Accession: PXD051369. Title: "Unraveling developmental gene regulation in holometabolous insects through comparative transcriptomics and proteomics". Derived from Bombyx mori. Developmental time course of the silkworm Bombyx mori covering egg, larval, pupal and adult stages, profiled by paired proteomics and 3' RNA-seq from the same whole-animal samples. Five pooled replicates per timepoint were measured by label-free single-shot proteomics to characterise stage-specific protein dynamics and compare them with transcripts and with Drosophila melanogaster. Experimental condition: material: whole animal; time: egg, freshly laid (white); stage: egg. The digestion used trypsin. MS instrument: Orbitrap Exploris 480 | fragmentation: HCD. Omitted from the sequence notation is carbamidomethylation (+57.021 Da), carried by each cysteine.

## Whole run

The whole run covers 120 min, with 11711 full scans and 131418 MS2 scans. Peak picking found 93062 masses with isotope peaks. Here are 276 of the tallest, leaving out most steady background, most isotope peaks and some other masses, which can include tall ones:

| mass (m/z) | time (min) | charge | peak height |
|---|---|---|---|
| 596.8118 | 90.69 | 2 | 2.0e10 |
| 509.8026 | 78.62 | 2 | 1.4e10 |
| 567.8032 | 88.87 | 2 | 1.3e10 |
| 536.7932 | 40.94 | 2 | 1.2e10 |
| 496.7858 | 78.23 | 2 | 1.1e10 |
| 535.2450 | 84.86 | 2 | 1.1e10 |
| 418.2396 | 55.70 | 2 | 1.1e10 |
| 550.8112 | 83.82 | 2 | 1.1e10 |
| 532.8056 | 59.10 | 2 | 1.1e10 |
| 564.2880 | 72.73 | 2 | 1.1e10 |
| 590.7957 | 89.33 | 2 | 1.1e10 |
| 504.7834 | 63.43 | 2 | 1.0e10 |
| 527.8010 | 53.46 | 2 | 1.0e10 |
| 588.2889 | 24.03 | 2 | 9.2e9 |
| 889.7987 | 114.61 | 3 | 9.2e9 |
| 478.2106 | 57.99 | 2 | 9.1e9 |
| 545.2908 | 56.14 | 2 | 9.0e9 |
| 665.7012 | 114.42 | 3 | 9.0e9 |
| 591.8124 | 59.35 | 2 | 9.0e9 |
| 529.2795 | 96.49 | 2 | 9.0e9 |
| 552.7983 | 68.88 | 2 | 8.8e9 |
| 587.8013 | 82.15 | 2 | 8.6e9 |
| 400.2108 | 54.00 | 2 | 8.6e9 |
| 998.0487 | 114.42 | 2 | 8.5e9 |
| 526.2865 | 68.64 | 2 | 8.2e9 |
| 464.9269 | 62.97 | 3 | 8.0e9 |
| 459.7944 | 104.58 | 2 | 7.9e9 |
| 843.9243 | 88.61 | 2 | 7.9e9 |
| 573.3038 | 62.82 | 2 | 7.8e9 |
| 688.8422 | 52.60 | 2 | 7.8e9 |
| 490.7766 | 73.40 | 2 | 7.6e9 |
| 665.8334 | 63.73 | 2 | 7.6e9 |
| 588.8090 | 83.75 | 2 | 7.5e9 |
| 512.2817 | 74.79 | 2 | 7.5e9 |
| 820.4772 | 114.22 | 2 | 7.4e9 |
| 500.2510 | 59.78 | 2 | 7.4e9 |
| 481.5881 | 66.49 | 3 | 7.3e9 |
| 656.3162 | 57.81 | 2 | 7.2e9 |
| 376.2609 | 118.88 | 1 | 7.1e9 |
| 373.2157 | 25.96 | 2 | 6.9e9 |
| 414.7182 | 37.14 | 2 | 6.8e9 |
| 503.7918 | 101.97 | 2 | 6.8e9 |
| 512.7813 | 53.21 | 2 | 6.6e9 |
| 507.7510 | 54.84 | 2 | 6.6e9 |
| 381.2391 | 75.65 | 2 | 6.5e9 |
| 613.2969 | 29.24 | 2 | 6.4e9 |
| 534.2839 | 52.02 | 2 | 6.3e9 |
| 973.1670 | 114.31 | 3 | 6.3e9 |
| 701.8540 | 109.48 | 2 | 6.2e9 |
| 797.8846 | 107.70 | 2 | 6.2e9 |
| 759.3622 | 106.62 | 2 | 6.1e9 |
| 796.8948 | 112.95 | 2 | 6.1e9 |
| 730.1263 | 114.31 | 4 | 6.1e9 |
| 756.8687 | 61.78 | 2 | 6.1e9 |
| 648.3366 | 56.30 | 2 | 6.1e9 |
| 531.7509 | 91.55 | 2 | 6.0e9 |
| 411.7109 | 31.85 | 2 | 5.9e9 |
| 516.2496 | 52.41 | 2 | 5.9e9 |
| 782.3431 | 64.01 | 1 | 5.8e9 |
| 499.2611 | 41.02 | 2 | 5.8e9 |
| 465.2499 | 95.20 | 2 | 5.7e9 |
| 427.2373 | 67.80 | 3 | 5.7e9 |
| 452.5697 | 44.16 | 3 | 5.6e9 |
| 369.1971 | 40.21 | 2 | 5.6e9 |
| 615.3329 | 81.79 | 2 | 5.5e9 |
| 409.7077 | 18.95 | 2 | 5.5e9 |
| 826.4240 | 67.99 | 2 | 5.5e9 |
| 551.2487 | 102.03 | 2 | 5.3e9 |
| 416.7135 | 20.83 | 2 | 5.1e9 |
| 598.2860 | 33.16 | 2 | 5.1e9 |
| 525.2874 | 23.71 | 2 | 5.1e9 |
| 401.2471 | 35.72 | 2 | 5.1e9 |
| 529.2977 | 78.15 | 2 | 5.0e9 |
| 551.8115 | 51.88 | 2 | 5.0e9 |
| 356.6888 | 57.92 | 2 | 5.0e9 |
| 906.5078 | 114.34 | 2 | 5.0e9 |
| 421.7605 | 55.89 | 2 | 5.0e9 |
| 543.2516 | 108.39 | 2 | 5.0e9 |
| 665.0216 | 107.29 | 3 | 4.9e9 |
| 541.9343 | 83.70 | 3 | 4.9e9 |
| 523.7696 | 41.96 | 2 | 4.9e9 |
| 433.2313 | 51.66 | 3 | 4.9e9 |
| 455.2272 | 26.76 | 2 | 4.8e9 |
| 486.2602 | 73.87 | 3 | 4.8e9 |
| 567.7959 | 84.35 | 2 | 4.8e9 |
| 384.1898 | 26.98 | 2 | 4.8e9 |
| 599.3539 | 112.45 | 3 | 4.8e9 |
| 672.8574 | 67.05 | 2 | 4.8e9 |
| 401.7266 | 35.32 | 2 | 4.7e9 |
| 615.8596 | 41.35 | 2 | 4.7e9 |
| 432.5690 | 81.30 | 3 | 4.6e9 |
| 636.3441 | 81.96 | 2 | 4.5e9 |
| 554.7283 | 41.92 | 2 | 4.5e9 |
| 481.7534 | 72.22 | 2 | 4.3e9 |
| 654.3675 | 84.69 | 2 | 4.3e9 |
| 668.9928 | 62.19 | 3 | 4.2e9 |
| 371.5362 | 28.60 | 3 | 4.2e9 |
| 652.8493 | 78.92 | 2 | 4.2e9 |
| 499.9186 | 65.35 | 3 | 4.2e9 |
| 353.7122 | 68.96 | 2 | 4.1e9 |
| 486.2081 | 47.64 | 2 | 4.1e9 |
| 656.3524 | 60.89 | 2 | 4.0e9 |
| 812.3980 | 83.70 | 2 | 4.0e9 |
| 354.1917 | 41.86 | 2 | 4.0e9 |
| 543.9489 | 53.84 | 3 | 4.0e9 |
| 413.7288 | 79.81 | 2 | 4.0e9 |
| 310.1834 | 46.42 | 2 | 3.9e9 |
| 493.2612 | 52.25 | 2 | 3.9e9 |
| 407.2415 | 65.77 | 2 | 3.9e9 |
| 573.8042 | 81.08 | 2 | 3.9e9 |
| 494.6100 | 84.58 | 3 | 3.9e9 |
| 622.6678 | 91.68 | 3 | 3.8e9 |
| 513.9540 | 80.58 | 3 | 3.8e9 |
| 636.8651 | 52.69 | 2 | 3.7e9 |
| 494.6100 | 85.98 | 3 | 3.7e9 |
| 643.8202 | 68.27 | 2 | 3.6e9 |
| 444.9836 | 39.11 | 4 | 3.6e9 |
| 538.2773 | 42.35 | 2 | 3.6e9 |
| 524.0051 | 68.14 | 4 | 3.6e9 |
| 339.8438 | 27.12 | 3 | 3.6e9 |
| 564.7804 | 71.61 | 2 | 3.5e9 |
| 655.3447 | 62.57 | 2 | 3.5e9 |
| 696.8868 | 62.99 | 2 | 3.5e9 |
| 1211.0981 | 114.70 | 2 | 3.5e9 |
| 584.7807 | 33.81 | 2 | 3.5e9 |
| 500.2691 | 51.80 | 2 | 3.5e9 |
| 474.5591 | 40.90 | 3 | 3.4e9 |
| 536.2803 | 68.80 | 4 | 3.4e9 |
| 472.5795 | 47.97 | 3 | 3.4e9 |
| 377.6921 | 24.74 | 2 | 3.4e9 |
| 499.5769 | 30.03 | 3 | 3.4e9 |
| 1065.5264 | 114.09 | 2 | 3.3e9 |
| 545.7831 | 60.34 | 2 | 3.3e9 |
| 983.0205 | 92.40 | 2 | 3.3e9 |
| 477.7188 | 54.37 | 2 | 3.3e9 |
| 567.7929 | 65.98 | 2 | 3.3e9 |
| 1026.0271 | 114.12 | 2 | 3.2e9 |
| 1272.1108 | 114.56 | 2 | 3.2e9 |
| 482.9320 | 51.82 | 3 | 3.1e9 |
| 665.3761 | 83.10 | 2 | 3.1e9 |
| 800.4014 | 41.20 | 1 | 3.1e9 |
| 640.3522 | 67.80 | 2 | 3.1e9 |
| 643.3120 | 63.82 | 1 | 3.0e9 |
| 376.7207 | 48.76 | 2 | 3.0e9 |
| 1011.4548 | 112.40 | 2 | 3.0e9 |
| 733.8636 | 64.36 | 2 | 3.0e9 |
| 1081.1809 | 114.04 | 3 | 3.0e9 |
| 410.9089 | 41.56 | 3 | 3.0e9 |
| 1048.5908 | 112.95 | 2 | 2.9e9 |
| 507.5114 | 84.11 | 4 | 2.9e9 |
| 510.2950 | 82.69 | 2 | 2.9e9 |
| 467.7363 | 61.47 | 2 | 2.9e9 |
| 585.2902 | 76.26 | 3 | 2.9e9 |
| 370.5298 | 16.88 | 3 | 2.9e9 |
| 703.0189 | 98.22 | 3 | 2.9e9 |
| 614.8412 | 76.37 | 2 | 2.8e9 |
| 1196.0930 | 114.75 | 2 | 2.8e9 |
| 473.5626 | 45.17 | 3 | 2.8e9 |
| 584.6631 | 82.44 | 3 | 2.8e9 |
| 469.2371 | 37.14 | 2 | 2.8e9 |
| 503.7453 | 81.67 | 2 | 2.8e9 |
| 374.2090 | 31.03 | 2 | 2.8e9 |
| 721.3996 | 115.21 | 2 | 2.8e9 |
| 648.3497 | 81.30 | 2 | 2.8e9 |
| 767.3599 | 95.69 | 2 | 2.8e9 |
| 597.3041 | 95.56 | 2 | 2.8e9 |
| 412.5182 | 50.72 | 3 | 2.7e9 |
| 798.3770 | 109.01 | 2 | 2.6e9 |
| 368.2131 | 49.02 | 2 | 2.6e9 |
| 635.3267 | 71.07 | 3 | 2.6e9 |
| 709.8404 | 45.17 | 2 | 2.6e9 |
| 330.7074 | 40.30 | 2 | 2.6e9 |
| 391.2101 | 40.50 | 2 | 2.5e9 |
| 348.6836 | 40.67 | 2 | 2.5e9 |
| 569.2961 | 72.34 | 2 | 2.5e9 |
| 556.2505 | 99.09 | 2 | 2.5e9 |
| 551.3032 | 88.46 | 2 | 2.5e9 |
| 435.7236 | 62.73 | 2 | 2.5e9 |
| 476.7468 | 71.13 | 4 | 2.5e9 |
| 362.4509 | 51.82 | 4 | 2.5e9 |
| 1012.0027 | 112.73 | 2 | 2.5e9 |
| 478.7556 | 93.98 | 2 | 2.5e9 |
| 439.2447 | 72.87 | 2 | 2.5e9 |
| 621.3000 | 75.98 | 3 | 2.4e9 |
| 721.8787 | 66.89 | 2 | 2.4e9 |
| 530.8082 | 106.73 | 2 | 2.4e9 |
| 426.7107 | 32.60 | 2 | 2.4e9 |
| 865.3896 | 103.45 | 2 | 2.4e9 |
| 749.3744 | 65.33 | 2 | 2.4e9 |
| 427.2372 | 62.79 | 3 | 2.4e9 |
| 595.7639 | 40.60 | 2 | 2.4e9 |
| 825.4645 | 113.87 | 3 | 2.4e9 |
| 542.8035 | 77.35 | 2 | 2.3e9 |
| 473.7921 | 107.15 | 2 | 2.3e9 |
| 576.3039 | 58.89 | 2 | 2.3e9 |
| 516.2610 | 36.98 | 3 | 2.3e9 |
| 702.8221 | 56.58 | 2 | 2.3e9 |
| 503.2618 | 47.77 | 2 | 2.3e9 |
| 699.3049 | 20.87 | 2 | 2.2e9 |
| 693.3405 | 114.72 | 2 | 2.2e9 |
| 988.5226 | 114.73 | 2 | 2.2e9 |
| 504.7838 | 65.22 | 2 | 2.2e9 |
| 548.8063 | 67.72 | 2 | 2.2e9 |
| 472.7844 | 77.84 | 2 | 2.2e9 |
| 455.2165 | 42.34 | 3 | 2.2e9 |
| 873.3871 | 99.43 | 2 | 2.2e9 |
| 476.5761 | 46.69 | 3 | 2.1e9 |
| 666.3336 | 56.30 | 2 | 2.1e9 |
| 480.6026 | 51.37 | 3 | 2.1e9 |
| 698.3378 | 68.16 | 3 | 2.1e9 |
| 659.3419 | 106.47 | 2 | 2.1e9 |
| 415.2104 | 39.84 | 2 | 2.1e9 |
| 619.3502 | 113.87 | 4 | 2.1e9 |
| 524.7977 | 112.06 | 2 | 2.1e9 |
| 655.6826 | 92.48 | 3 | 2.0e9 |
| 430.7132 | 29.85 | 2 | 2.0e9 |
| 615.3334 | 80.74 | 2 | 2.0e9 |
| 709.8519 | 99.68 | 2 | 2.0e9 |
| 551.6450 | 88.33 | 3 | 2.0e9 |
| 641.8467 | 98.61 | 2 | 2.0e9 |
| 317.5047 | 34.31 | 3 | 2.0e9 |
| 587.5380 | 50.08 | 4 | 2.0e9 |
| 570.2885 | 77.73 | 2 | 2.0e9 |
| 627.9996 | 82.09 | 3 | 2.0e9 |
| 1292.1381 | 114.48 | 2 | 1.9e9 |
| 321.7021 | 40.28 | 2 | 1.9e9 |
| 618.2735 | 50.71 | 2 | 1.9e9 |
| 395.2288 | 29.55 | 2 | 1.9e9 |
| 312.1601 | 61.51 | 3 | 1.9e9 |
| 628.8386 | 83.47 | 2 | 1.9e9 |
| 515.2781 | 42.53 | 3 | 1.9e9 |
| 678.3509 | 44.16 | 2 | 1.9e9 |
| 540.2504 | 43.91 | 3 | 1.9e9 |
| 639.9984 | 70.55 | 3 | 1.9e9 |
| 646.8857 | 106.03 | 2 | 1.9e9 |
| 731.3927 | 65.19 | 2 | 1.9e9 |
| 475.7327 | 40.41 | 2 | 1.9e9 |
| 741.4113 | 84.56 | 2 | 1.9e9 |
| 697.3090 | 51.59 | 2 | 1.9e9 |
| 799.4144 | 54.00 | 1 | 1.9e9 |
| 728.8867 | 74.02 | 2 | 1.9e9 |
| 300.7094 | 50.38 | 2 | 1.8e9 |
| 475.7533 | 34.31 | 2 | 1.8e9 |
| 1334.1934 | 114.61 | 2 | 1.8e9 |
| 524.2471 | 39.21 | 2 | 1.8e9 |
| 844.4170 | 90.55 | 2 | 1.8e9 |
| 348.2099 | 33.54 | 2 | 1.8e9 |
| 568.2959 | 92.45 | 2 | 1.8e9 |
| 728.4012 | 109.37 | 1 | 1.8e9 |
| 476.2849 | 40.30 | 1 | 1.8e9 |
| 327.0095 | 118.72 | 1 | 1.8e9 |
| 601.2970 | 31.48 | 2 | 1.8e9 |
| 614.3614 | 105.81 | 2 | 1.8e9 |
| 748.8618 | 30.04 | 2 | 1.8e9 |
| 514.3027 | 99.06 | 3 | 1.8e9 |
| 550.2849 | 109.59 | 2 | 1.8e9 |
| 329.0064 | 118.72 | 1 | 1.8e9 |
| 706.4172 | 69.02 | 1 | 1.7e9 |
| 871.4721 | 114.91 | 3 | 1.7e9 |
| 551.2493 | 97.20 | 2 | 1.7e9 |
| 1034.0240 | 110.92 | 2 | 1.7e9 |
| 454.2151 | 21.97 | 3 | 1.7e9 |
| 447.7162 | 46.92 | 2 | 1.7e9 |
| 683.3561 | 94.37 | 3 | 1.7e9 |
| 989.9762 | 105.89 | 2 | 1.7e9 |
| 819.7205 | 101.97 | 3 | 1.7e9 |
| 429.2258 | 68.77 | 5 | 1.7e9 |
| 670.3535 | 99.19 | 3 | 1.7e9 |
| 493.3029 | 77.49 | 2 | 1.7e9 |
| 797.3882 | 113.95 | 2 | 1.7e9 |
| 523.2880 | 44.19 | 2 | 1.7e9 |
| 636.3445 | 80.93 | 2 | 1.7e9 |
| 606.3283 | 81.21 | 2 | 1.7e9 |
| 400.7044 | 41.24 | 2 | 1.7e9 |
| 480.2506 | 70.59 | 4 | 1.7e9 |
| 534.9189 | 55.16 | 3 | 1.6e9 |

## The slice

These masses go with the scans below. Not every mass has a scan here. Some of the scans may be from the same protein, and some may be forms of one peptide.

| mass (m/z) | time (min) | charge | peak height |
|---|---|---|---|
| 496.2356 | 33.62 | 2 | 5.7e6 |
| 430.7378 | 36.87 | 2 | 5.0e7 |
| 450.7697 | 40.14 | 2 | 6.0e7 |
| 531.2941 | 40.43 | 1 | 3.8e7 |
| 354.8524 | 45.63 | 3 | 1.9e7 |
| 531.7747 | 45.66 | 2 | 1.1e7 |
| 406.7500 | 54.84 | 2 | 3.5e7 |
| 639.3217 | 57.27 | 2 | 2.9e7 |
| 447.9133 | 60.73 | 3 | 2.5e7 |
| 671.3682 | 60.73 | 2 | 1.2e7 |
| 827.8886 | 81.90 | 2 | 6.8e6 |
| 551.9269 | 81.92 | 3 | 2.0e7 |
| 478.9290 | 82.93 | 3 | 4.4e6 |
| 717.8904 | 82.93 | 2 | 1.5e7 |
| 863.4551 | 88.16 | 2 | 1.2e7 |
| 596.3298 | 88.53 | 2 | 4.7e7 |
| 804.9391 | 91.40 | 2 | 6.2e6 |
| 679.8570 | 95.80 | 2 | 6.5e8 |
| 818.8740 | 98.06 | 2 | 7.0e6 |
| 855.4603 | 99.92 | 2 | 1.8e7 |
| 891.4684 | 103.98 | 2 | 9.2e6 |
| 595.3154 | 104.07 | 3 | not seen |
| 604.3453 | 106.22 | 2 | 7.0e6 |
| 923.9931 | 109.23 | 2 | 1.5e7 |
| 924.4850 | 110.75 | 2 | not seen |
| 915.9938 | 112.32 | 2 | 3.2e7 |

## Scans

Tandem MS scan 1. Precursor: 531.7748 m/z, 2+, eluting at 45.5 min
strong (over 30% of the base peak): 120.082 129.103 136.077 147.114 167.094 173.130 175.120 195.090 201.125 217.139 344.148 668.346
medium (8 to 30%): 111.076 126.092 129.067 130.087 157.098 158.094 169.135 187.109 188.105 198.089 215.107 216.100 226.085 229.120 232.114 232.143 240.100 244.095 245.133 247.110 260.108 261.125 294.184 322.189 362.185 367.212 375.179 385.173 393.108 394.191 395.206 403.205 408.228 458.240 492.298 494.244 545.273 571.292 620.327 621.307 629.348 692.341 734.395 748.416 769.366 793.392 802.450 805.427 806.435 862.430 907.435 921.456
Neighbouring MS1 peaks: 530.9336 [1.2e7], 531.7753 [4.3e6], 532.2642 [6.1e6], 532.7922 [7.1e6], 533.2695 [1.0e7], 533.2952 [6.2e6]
Matched peaks:
147.114,y1
294.184,y2
408.228,y3
571.292,y4
668.346,y5
403.205,y6++
862.430,y7
201.125,b2
395.206,b4
769.366,b7
129.103,y1-H2O
130.087,y1-NH3
173.130,a2
367.212,a4
120.082,imm. F
136.077,imm. Y
Leading candidate: SLGHPYNFK [99%]
From: Alcohol dehydrogenase (101745452, A0A8R2AM10)

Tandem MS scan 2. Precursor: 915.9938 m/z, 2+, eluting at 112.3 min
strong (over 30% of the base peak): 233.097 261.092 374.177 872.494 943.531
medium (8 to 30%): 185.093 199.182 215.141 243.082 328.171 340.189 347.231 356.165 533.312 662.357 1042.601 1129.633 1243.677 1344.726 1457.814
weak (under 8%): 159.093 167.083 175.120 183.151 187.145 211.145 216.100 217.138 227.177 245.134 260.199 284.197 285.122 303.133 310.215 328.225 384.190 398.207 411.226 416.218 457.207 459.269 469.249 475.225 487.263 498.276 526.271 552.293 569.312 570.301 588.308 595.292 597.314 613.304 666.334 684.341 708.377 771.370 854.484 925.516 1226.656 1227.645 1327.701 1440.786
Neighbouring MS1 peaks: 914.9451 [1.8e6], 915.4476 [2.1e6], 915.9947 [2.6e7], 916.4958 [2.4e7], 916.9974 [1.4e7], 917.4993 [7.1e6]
Matched peaks:
260.199,y2
347.231,y3
533.312,y4
662.357,y5
872.494,y7
943.531,y8
1042.601,y9
1129.633,y10
1243.677,y11
1344.726,y12
1457.814,y13
261.092,b2
374.177,b3
487.263,b4
588.308,b5
854.484,y7-H2O
925.516,y8-H2O
1226.656,y11-NH3
1327.701,y12-NH3
1440.786,y13-NH3
243.082,b2-H2O
356.165,b3-H2O
469.249,b4-H2O
570.301,b5-H2O
684.341,b6-H2O
771.370,b7-H2O
233.097,a2
459.269,a4
183.151,int(PI-CO)
187.145,int(LT-CO)
199.182,int(IL-CO)
211.145,int(PI)
215.141,int(LT)
216.100,int(TN)
217.138,int(MI-CO)
227.177,int(IL)
245.134,int(MI)
285.122,int(TNS-H2O)
303.133,int(TNS)
310.215,int(ILT-H2O)
328.225,int(ILT)
340.189,int(PIE)
411.226,int(APIE)
416.218,int(LTNS)
526.271,int(PIEW)
613.304,int(PIEWS)
159.093,imm. W
Leading candidate: EMILTNSVAPIEWSLK [99%]
From: Alcohol dehydrogenase (101745452, A0A8R2AM10)

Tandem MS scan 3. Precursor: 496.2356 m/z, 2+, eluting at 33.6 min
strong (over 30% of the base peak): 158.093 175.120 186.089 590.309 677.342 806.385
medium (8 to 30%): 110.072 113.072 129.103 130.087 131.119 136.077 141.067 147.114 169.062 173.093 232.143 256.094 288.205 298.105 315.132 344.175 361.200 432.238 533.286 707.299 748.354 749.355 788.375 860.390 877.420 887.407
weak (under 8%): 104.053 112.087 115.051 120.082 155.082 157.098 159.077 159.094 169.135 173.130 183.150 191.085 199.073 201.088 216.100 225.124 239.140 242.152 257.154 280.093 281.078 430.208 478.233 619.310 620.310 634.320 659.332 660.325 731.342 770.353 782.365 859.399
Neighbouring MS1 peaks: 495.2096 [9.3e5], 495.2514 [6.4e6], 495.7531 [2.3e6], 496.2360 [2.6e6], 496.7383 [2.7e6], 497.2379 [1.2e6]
Matched peaks:
175.120,y1
361.200,y2
432.238,y3
533.286,y4
590.309,y5
677.342,y6
806.385,y7
877.420,y8
186.089,b2
315.132,b3
344.175,y2-NH3
659.332,y6-H2O
788.375,y7-H2O
860.390,y8-NH3
430.208,y8-H2O++
169.062,b2-NH3
298.105,b3-NH3
158.093,a2
141.067,int(GT-H2O)
155.082,int(TA-H2O)
159.077,int(GT)
173.093,int(TA)
201.088,int(AE)
112.087,imm. R-NH3
159.094,imm. W
Leading candidate: NAESGTAWR [99%]
From: a variant or close relative of Alcohol dehydrogenase (101745452, A0A8R2AM10)

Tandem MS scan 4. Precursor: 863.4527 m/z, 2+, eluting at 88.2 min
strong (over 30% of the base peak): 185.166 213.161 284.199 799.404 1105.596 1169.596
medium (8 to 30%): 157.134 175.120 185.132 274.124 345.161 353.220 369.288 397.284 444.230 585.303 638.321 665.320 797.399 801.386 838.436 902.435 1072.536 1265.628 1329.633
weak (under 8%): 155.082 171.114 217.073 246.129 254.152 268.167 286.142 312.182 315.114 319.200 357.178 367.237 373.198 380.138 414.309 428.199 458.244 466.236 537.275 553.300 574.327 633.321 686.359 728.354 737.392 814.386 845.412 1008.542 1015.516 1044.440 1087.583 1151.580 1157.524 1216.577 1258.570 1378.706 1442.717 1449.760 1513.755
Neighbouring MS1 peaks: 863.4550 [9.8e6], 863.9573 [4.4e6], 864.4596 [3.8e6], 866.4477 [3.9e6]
Matched peaks:
319.200,y3
466.236,y4
537.275,y5
638.321,y6
801.386,y7
902.435,y8
1015.516,y9
1072.536,y10
1169.596,y11
585.303,y11++
1329.633,y12
665.320,y12++
1442.717,y13
1513.755,y14
213.161,b2
284.199,b3
397.284,b4
574.327,y6-CH4SO
737.392,y7-CH4SO
838.436,y8-CH4SO
1008.542,y10-CH4SO
1105.596,y11-CH4SO
1151.580,y11-H2O
553.300,y11-CH4SO++
1265.628,y12-CH4SO
633.321,y12-CH4SO++
1378.706,y13-CH4SO
1449.760,y14-CH4SO
185.166,a2
369.288,a4
155.082,int(PG)
171.114,int(VA)
246.129,int(LC-CO)
268.167,int(PGL)
274.124,int(LC)
315.114,int(CPG)
345.161,int(ALC)
428.199,int(LCPG)
444.230,int(VALC)
Leading candidate: IVALCPGLTYTAM[+15.9949]TAK [99%]
From: Alcohol dehydrogenase (101745452, A0A8R2AM10)

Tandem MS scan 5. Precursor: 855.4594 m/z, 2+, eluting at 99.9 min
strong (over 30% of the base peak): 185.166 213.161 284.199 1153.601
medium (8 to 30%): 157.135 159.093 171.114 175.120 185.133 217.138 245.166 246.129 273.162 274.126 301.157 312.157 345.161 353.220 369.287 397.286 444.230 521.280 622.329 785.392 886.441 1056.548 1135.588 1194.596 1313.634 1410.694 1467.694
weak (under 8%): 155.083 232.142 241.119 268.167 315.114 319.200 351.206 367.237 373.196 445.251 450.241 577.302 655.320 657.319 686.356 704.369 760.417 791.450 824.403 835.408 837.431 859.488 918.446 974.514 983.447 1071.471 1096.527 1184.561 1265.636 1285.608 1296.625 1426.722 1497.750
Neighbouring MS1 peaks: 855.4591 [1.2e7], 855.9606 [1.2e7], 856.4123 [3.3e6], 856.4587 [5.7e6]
Against scan 4, the neutral mass is about 15.99 Da lighter. Shared peaks include that scan's b2, b3, b4 and y3. Shifted by that mass: that scan's y4 to 450.241, y5 to 521.280, y6 to 622.329, y7 to 785.392, y8 to 886.441.
Matched peaks:
319.200,y3
450.241,y4
521.280,y5
622.329,y6
785.392,y7
886.441,y8
1056.548,y10
1153.601,y11
577.302,y11++
1313.634,y12
657.319,y12++
1426.722,y13
1497.750,y14
213.161,b2
284.199,b3
397.286,b4
1135.588,y11-H2O
185.166,a2
369.287,a4
155.083,int(PG)
171.114,int(VA)
246.129,int(LC-CO)
268.167,int(PGL)
274.126,int(LC)
315.114,int(CPG)
345.161,int(ALC)
444.230,int(VALC)
Leading candidate: IVALCPGLTYTAMTAK [99%]
From: Alcohol dehydrogenase (101745452, A0A8R2AM10)

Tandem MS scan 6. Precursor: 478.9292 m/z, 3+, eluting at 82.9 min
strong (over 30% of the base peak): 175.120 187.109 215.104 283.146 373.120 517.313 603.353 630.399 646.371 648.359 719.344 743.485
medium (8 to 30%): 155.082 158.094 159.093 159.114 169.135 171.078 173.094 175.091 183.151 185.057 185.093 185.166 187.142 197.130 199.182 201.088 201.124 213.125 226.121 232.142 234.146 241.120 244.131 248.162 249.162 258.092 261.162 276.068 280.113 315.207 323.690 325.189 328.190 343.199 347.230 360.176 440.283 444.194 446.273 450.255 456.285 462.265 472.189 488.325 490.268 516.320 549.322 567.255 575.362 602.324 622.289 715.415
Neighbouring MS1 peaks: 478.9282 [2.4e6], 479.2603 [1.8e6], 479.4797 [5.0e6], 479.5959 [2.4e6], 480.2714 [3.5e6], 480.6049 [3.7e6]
Matched peaks:
248.162,y2
347.230,y3
622.289,y5
719.344,y6
360.176,y6++
244.131,b2
343.199,b3
456.285,b4
603.353,b5
226.121,b2-H2O
325.189,b3-H2O
315.207,a3
575.362,a5
373.120,int(PCD)
472.189,int(PCDV)
488.325,int(KVIF)
Leading candidate: DKVIFIPCDVTK [99%]
From: a variant or close relative of Alcohol dehydrogenase (101745452, A0A8R2AM10)

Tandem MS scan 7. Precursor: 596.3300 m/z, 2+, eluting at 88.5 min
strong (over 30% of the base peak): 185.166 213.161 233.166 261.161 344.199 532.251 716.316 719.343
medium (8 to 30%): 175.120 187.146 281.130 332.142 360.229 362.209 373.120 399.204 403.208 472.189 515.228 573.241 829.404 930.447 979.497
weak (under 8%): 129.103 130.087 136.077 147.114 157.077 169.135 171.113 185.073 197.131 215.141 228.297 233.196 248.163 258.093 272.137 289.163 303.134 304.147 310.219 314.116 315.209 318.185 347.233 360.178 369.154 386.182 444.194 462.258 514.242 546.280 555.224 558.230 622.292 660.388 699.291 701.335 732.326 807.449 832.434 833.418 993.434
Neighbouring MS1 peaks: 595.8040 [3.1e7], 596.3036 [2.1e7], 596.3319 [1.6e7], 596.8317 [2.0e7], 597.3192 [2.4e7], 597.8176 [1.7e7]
Against scan 6, the neutral mass is about 243.12 Da lighter. Recurring here: that scan's y2, y3, y5, y6 and y6++. Shifted by that mass: scan 6's b4 to 213.161 (b2 here), b5 to 360.229 (b3 here).
Matched peaks:
147.114,y1
248.163,y2
347.233,y3
462.258,y4
622.292,y5
719.343,y6
360.178,y6++
832.434,y7
979.497,y8
213.161,b2
360.229,b3
129.103,y1-H2O
130.087,y1-NH3
303.134,y5-NH3++
701.335,y6-H2O
185.166,a2
373.120,int(PCD)
472.189,int(PCDV)
573.241,int(PCDVT)
Leading candidate: VIFIPCDVTK [99%]
From: a variant or close relative of Alcohol dehydrogenase (101745452, A0A8R2AM10)

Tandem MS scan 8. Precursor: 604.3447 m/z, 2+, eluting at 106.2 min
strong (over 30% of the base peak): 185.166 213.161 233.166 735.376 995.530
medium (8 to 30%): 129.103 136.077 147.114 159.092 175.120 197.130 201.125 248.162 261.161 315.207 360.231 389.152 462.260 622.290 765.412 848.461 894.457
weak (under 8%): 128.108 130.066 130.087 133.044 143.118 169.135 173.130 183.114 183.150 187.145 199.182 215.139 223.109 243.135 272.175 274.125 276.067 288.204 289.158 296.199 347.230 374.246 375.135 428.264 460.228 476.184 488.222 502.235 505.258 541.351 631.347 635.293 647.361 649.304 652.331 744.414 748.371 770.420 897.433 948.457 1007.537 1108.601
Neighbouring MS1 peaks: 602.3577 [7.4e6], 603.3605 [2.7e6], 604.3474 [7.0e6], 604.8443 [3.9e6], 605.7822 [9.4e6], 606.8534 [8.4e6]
Matched peaks:
147.114,y1
248.162,y2
347.230,y3
462.260,y4
622.290,y5
735.376,y6
848.461,y7
995.530,y8
213.161,b2
360.231,b3
129.103,y1-H2O
130.087,y1-NH3
185.166,a2
233.166,int(IF-CO)
261.161,int(IF)
274.125,int(LC)
276.067,int(CD)
374.246,int(IFI)
375.135,int(CDV)
389.152,int(LCD)
476.184,int(CDVT)
488.222,int(LCDV)
502.235,int(ILCD)
133.044,imm. C(cam)
Leading candidate: VIFILCDVTK [99%]
From: Alcohol dehydrogenase (101745452, A0A8R2AM10)
Probably mixed in: VTLELFCGIR [z=2] - y1 175.120, b2 201.125, y2 288.204, y4 505.258, y5 652.331, y6 765.412, y7 894.457, y8 1007.537

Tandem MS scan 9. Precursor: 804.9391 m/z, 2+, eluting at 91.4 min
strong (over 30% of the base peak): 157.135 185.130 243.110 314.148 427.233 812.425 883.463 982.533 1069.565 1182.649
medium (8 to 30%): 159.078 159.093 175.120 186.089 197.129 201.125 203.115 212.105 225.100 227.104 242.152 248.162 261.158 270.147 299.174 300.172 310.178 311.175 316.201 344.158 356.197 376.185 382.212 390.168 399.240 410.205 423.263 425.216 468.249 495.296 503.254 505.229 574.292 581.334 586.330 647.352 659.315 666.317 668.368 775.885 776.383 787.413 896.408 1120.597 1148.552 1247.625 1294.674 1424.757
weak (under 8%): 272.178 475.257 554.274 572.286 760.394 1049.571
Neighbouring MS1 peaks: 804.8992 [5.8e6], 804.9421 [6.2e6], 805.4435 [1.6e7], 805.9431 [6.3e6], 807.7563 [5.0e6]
Matched peaks:
310.178,y2
423.263,y3
586.330,y4
812.425,y6
883.463,y7
982.533,y8
1069.565,y9
1182.649,y10
1424.757,y13
185.130,b2
242.152,b3
299.174,b4
427.233,b5
410.205,b5-NH3
157.135,a2
399.240,a5
186.089,int(GQ)
201.125,int(LS)
227.104,int(PE)
243.110,int(GGQ)
314.148,int(AGGQ)
356.197,int(GGQL)
390.168,int(PEY)
503.254,int(PEYL)
666.317,int(PEYLY)
Leading candidate: IAGGQLSVAPEYLYK [99%]
From: a variant or close relative of Alcohol dehydrogenase (101745452, A0A8R2AM10)

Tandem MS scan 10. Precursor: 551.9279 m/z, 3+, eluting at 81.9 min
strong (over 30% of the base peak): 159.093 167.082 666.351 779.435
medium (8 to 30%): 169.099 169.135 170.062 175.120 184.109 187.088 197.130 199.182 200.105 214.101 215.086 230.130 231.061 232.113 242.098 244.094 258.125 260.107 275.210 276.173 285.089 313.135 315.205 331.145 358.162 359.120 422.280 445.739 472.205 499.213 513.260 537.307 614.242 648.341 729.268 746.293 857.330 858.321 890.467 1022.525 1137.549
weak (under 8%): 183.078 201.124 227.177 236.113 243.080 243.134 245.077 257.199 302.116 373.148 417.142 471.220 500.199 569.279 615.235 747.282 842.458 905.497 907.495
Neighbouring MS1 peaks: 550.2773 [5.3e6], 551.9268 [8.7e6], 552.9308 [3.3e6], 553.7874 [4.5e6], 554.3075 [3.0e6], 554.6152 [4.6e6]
Matched peaks:
275.210,y2
422.280,y3
537.307,y4
666.351,y5
779.435,y6
907.495,y7
1022.525,y8
1137.549,y9
569.279,y9++
260.107,b2
331.145,b3
747.282,b6
257.199,y2-H2O
648.341,y5-H2O
890.467,y7-NH3
445.739,y7-NH3++
242.098,b2-H2O
243.080,b2-NH3
313.135,b3-H2O
499.213,b4-H2O
500.199,b4-NH3
614.242,b5-H2O
729.268,b6-H2O
857.330,b7-H2O
858.321,b7-NH3
232.113,a2
230.130,int(AW-CO)
231.061,int(DD)
243.134,int(LE)
244.094,int(DQ)
245.077,int(ED)
258.125,int(AW)
276.173,int(FK)
302.116,int(WD)
358.162,int(LED)
359.120,int(DDQ)
417.142,int(WDD)
472.205,int(DDQL)
159.093,imm. W
Leading candidate: QMAWDDQLEDFKK [99%]
From: Alcohol dehydrogenase (101745452, A0A8R2AM10)

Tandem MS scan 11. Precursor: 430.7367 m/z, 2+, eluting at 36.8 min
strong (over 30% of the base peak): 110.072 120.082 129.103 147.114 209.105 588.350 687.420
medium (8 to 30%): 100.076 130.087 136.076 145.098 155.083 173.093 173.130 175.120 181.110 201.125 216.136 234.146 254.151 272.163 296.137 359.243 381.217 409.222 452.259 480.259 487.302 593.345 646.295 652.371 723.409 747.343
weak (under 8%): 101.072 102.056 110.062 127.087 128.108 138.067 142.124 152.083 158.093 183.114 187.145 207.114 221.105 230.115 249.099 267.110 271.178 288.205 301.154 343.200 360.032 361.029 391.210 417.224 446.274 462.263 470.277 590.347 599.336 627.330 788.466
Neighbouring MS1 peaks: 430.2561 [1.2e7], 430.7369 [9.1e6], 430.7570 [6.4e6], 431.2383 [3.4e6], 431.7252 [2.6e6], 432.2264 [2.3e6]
Matched peaks:
147.114,y1
234.146,y2
381.217,y3
652.371,y6
723.409,y7
209.105,b2
296.137,b3
409.222,b4
480.259,b5
627.330,b6
129.103,y1-H2O
130.087,y1-NH3
216.136,y2-H2O
391.210,b4-H2O
181.110,a2
599.336,a6
173.130,int(SL-CO)
183.114,int(SL-H2O)
201.125,int(SL)
343.200,int(ASLA)
110.072,imm. H
120.082,imm. F
Leading candidate: HASLAFSK [99%]
From: Alcohol dehydrogenase (101745452, A0A8R2AM10)
Probably mixed in: ATVTQAIR [z=2] - b2 173.093, y1 175.120, b3 272.163, y2 288.205, y3 359.243, y4 487.302, y5 588.350, y6 687.420, y7 788.466

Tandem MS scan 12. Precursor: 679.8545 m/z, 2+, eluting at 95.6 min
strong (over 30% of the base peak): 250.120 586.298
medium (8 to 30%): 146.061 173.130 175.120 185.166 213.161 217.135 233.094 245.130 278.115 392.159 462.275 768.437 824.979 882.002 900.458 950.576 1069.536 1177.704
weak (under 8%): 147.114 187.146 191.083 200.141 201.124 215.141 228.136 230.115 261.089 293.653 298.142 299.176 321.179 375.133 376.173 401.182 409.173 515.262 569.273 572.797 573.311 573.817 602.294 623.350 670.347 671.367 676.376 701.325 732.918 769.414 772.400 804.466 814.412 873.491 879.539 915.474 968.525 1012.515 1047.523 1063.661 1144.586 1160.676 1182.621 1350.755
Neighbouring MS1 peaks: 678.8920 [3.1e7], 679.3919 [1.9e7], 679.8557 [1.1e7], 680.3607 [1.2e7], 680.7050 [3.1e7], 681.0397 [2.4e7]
Matched peaks:
147.114,y1
321.179,y3
670.347,y6
769.414,y7
900.458,y8
1047.523,y9
1144.586,y10
572.797,y10++
215.141,b2
515.262,y9-H2O++
671.367,b6-H2O
187.146,a2
Leading candidate: ITPFMVSYVSSK [85%] or anything else [15%]
From: a variant or close relative of Alcohol dehydrogenase (101745452, A0A8R2AM10)

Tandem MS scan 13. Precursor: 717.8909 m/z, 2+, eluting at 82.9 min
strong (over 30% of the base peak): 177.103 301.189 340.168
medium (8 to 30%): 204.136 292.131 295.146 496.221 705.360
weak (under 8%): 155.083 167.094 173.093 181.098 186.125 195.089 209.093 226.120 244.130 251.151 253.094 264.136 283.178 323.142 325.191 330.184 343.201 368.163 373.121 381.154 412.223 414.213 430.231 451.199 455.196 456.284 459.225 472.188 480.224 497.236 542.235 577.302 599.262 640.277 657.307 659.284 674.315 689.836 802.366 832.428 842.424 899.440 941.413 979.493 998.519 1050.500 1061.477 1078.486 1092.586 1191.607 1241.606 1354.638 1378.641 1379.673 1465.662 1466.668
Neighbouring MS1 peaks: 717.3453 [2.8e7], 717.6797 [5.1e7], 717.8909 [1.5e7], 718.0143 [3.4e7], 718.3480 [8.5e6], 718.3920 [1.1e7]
The same neutral mass as scan 6, at another charge and at about the same time. The peaks in common include scan 6's b2, b3 and b4.
Matched peaks:
832.428,y7
979.493,y8
1092.586,y9
244.130,b2
343.201,b3
456.284,b4
226.120,b2-H2O
325.191,b3-H2O
Leading candidate: DKVIFIPCDVTK [90%]
From: a variant or close relative of Alcohol dehydrogenase (101745452, A0A8R2AM10)

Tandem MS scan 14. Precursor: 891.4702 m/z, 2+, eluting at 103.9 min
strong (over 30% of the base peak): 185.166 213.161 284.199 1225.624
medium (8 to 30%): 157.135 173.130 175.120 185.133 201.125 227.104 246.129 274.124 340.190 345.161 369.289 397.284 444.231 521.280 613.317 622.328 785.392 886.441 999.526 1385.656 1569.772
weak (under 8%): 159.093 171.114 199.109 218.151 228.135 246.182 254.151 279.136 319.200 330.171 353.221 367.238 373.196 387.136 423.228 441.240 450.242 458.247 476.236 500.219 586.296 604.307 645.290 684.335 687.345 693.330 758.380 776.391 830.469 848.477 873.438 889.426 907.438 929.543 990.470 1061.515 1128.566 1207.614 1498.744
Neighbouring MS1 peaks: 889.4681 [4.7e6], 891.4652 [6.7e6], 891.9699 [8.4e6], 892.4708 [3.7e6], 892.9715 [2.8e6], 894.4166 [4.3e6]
Matched peaks:
218.151,y2
319.200,y3
450.242,y4
521.280,y5
622.328,y6
785.392,y7
886.441,y8
999.526,y9
1128.566,y10
1225.624,y11
613.317,y11++
1385.656,y12
693.330,y12++
1498.744,y13
1569.772,y14
213.161,b2
284.199,b3
397.284,b4
201.125,y2-NH3
1207.614,y11-H2O
776.391,y14-H2O++
185.166,a2
369.289,a4
171.114,int(VA)
199.109,int(PE-CO)
227.104,int(PE)
246.129,int(LC-CO)
274.124,int(LC)
340.190,int(PEL)
345.161,int(ALC)
387.136,int(CPE)
441.240,int(PELT)
444.231,int(VALC)
500.219,int(LCPE)
604.307,int(PELTY)
Leading candidate: IVALCPELTYTAMTAK [99%]
From: a variant or close relative of Alcohol dehydrogenase (101745452, A0A8R2AM10)

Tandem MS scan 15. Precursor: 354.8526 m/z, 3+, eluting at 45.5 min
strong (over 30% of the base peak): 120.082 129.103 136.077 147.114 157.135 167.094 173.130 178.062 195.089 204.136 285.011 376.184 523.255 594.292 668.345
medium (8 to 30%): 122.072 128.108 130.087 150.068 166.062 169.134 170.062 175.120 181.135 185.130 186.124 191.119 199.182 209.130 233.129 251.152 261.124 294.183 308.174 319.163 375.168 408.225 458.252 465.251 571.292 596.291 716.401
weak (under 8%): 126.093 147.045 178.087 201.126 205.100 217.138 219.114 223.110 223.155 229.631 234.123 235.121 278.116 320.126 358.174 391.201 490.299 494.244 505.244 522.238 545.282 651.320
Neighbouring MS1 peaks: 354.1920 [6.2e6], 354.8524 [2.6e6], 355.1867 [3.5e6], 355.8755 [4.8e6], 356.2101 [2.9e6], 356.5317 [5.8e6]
The same neutral mass as scan 1, at another charge and at about the same time. The peaks in common include that scan's b2, y1, y2, y3, y4 and y5.
Matched peaks:
147.114,y1
294.183,y2
408.225,y3
571.292,y4
668.345,y5
201.126,b2
129.103,y1-H2O
130.087,y1-NH3
391.201,y3-NH3
651.320,y5-NH3
319.163,b6-H2O++
376.184,b7-H2O++
173.130,a2
308.174,int(LGH)
375.168,int(PYN)
522.238,int(PYNF)
120.082,imm. F
136.077,imm. Y
Leading candidate: SLGHPYNFK [99%]
From: Alcohol dehydrogenase (101745452, A0A8R2AM10)

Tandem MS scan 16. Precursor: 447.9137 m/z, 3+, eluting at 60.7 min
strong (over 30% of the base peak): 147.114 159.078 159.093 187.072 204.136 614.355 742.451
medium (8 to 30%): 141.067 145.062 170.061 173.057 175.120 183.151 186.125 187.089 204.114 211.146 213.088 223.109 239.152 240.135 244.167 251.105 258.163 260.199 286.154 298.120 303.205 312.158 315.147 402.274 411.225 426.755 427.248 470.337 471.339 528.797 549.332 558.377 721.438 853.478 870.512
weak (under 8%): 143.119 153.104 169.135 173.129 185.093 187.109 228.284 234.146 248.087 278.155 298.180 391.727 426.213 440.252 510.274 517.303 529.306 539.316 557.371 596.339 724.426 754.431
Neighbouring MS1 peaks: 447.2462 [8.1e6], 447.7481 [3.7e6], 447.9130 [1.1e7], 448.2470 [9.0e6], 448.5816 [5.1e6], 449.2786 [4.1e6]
Matched peaks:
147.114,y1
204.136,y2
303.205,y3
402.274,y4
517.303,y5
614.355,y6
742.451,y7
870.512,y8
528.797,y9++
187.072,b2
186.125,y2-H2O
187.109,y2-NH3
596.339,y6-H2O
853.478,y8-NH3
426.755,y8-H2O++
427.248,y8-NH3++
159.078,a2
185.093,int(PD-CO)
213.088,int(PD)
312.158,int(PDV)
315.147,int(WQ)
411.225,int(PDVV)
440.252,int(KPDV)
159.093,imm. W
Leading candidate: DAVWQKPDVVGK [99%]
From: a variant or close relative of Alcohol dehydrogenase (101745452, A0A8R2AM10)

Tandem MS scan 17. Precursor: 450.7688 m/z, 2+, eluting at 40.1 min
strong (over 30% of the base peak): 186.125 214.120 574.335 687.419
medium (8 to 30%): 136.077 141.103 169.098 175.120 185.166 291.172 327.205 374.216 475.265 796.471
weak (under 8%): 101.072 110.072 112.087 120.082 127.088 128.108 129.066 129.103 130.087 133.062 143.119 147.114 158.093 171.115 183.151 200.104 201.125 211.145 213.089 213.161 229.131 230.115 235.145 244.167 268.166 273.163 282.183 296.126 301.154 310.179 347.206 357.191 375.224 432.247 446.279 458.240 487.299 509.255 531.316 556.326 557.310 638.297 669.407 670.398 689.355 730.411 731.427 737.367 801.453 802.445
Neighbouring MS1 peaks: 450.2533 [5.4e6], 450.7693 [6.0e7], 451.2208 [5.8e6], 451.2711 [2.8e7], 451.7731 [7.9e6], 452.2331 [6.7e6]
Matched peaks:
175.120,y1
374.216,y4
475.265,y5
574.335,y6
687.419,y7
214.120,b2
327.205,b3
158.093,y1-NH3
229.131,y2-NH3
357.191,y4-NH3
458.240,y5-NH3
556.326,y6-H2O
557.310,y6-NH3
669.407,y7-H2O
670.398,y7-NH3
310.179,b3-NH3
186.125,a2
101.072,int(GA-CO)
129.066,int(GA)
185.166,int(VI-CO)
200.104,int(GAA)
201.125,int(VT)
213.161,int(VI)
230.115,int(TGA)
301.154,int(TGAA)
112.087,imm. R-NH3
Leading candidate: NVIVTGAAR [99%]
From: Alcohol dehydrogenase (101745452, A0A8R2AM10)

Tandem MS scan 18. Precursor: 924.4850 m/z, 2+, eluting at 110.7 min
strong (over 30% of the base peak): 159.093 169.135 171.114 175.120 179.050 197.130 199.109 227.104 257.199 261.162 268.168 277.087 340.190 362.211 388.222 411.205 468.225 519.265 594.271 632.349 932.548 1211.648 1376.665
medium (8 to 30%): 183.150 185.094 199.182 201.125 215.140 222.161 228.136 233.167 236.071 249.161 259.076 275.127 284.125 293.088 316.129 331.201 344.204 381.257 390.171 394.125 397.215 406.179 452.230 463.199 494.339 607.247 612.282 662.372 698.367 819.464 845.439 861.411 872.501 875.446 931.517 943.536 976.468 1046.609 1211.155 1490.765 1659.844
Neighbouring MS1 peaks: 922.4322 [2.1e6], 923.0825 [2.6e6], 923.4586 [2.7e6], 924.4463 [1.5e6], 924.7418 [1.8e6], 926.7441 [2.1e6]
Matched peaks: none made
Leading candidate: unknown

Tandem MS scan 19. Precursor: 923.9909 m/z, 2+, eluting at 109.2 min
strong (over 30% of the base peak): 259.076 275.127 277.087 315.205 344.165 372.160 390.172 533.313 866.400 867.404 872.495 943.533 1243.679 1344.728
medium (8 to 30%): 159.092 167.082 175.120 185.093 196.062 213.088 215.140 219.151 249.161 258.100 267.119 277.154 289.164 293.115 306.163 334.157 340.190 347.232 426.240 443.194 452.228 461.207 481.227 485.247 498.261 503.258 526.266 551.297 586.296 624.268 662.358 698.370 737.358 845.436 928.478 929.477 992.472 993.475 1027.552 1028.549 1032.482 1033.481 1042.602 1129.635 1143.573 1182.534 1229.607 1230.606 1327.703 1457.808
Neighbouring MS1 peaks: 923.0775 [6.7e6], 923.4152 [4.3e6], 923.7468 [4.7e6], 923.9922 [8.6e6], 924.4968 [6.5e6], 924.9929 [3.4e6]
Compared with scan 2, the neutral mass is about 15.99 Da heavier. Shared peaks include scan 2's y5, y7, y8, y9, y10, y11, y12 and y13. Moved by the same mass: scan 2's b2 to 277.087, b3 to 390.172, b4 to 503.258.
Matched peaks:
347.232,y3
533.313,y4
662.358,y5
872.495,y7
943.533,y8
1042.602,y9
1129.635,y10
1243.679,y11
1344.728,y12
1457.808,y13
277.087,b2
390.172,b3
503.258,b4
1327.703,y12-NH3
213.088,b2-CH4SO
259.076,b2-H2O
372.160,b3-H2O
485.247,b4-H2O
586.296,b5-H2O
215.140,int(LT)
340.190,int(PIE)
159.092,imm. W
Leading candidate: EM[+15.9949]ILTNSVAPIEWSLK [99%]
From: Alcohol dehydrogenase (101745452, A0A8R2AM10)
Probably mixed in: HHWYLEPSMYESDVM[+15.9949]FFVYNR [z=3] - y1 175.120, b2 275.127, y2 289.164, y3 452.228, b3 461.207, y4 551.297, b4 624.268, y5 698.370, b5 737.358, y6 845.436, b6 866.400, y7 992.472

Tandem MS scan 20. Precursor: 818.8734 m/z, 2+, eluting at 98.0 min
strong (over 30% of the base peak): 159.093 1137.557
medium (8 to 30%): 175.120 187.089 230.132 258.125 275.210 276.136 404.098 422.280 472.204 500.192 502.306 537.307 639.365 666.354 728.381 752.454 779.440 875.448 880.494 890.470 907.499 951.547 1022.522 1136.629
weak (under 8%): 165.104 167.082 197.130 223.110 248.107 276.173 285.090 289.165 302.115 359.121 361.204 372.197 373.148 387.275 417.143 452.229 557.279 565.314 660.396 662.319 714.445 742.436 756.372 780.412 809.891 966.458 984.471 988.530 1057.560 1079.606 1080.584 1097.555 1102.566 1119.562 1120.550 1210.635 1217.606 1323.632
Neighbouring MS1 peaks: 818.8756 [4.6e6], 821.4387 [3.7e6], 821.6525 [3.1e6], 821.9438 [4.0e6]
Relative to scan 10, the neutral mass is about 17.03 Da lighter. Shared peaks include scan 10's y2, y3, y4, y5, y6, y7, y8 and y9.
Matched peaks:
275.210,y2
422.280,y3
537.307,y4
666.354,y5
779.440,y6
907.499,y7
1022.522,y8
1137.557,y9
1323.632,y10
662.319,y10++
890.470,y7-NH3
359.121,int(DDQ)
417.143,int(WDD)
472.204,int(DDQL)
159.093,imm. W
Leading candidate: [-17.0265]-QMAWDDQLEDFKK [99%]
From: Alcohol dehydrogenase (101745452, A0A8R2AM10)

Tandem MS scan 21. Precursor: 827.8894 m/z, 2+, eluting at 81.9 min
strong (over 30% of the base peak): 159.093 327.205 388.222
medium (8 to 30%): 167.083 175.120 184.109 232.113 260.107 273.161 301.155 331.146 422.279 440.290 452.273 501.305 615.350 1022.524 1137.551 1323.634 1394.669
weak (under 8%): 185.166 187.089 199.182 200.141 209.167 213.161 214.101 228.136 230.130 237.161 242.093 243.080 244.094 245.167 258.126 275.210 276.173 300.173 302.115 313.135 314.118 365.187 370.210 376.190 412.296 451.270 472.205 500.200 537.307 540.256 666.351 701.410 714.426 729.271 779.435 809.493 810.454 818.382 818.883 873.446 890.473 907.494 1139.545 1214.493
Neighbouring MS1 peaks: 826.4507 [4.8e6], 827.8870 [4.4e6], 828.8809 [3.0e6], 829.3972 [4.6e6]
Matched peaks:
275.210,y2
422.279,y3
537.307,y4
666.351,y5
779.435,y6
907.494,y7
1022.524,y8
1137.551,y9
1323.634,y10
1394.669,y11
260.107,b2
331.146,b3
890.473,y7-NH3
243.080,b2-NH3
313.135,b3-H2O
314.118,b3-NH3
500.200,b4-NH3
729.271,b6-H2O
1214.493,b10-H2O
232.113,a2
818.382,precursor-H2O++
818.883,precursor-NH3++
472.205,int(DDQL)
159.093,imm. W
Leading candidate: QMAWDDQLEDFKK with an M+1 precursor [99%]
From: Alcohol dehydrogenase (101745452, A0A8R2AM10)

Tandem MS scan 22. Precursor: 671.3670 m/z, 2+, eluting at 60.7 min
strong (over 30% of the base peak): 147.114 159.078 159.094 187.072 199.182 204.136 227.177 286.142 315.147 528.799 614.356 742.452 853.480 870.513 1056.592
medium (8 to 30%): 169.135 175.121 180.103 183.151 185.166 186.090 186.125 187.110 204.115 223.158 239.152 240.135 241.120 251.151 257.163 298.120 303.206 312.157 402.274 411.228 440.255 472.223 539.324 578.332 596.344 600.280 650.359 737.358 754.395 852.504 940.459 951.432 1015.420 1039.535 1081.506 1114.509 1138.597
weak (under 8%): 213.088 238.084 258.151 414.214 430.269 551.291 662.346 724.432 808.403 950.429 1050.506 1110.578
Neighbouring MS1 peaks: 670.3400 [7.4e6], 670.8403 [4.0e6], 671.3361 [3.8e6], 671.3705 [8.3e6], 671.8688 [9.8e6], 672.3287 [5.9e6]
Same neutral mass as scan 16, in a different charge state and at about the same time. The peaks in common include that scan's y1, y2, y3, y4, y6, y7, y8 and y9++.
Matched peaks:
147.114,y1
204.136,y2
303.206,y3
402.274,y4
614.356,y6
742.452,y7
870.513,y8
1056.592,y9
528.799,y9++
578.332,y10++
187.072,b2
286.142,b3
472.223,b4
600.280,b5
940.459,b8
1039.535,b9
1138.597,b10
186.125,y2-H2O
187.110,y2-NH3
596.344,y6-H2O
852.504,y8-H2O
853.480,y8-NH3
808.403,b7-NH3
159.078,a2
213.088,int(PD)
257.163,int(QK)
312.157,int(PDV)
315.147,int(WQ)
411.228,int(PDVV)
414.214,int(VWQ)
440.255,int(KPDV)
159.094,imm. W
Leading candidate: DAVWQKPDVVGK [99%]
From: a variant or close relative of Alcohol dehydrogenase (101745452, A0A8R2AM10)

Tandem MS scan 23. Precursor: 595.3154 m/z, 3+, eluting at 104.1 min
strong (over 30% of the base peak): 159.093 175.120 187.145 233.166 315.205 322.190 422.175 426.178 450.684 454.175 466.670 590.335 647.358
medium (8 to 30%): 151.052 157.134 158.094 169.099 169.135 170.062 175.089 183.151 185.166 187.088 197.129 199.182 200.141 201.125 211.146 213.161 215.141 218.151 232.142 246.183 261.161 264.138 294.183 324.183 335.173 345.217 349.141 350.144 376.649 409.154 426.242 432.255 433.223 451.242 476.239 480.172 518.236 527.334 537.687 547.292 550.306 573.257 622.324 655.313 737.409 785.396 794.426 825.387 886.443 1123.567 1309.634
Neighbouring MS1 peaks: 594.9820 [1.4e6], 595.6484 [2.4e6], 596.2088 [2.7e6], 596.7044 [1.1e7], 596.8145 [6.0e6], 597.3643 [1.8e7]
Matched peaks:
218.151,y2
622.324,y6
785.396,y7
886.443,y8
213.161,b2
200.141,y2-H2O
201.125,y2-NH3
185.166,a2
Leading candidate: IVALCPELTYTAMTAK with an M+2 precursor [70%] or anything else [30%]
From: a variant or close relative of Alcohol dehydrogenase (101745452, A0A8R2AM10), if the peptide is right

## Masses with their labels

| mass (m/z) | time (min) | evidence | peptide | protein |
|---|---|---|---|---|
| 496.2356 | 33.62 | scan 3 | NAESGTAWR | a variant or close relative of Alcohol dehydrogenase (A0A8R2AM10) |
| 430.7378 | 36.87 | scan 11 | HASLAFSK | Alcohol dehydrogenase (A0A8R2AM10) |
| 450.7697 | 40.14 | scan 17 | NVIVTGAAR | Alcohol dehydrogenase (A0A8R2AM10) |
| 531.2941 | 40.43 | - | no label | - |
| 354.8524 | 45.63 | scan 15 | SLGHPYNFK | Alcohol dehydrogenase (A0A8R2AM10) |
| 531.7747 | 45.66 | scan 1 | SLGHPYNFK | Alcohol dehydrogenase (A0A8R2AM10) |
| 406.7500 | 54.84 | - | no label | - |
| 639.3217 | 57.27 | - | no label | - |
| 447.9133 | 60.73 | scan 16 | DAVWQKPDVVGK | a variant or close relative of Alcohol dehydrogenase (A0A8R2AM10) |
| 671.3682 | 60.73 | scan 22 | DAVWQKPDVVGK | a variant or close relative of Alcohol dehydrogenase (A0A8R2AM10) |
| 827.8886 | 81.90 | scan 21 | QMAWDDQLEDFKK with an M+1 precursor | Alcohol dehydrogenase (A0A8R2AM10) |
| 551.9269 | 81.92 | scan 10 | QMAWDDQLEDFKK | Alcohol dehydrogenase (A0A8R2AM10) |
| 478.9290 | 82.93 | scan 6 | DKVIFIPCDVTK | a variant or close relative of Alcohol dehydrogenase (A0A8R2AM10) |
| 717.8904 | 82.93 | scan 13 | DKVIFIPCDVTK | a variant or close relative of Alcohol dehydrogenase (A0A8R2AM10) |
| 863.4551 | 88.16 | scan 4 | IVALCPGLTYTAM[+15.9949]TAK | Alcohol dehydrogenase (A0A8R2AM10) |
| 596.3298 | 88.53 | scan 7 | VIFIPCDVTK | a variant or close relative of Alcohol dehydrogenase (A0A8R2AM10) |
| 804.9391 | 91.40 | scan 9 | IAGGQLSVAPEYLYK | a variant or close relative of Alcohol dehydrogenase (A0A8R2AM10) |
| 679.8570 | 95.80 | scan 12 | ITPFMVSYVSSK | a variant or close relative of Alcohol dehydrogenase (A0A8R2AM10) |
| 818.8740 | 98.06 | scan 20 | [-17.0265]-QMAWDDQLEDFKK | Alcohol dehydrogenase (A0A8R2AM10) |
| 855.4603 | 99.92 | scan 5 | IVALCPGLTYTAMTAK | Alcohol dehydrogenase (A0A8R2AM10) |
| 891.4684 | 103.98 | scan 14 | IVALCPELTYTAMTAK | a variant or close relative of Alcohol dehydrogenase (A0A8R2AM10) |
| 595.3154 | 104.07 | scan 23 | IVALCPELTYTAMTAK with an M+2 precursor (uncertain) | a variant or close relative of Alcohol dehydrogenase (A0A8R2AM10), if the peptide is right |
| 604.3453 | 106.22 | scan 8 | VIFILCDVTK | Alcohol dehydrogenase (A0A8R2AM10) |
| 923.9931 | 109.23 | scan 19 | EM[+15.9949]ILTNSVAPIEWSLK | Alcohol dehydrogenase (A0A8R2AM10) |
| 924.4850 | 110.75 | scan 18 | no label | - |
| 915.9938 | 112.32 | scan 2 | EMILTNSVAPIEWSLK | Alcohol dehydrogenase (A0A8R2AM10) |

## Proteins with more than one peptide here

- Scans 1, 2, 3, 4, 5, 6, 7, 8, 9, 10, 11, 12, 13, 14, 15, 16, 17, 19, 20, 21 and 22: 14 peptides of Alcohol dehydrogenase (101745452, A0A8R2AM10) or of its close relatives. Scan 23 may belong here too.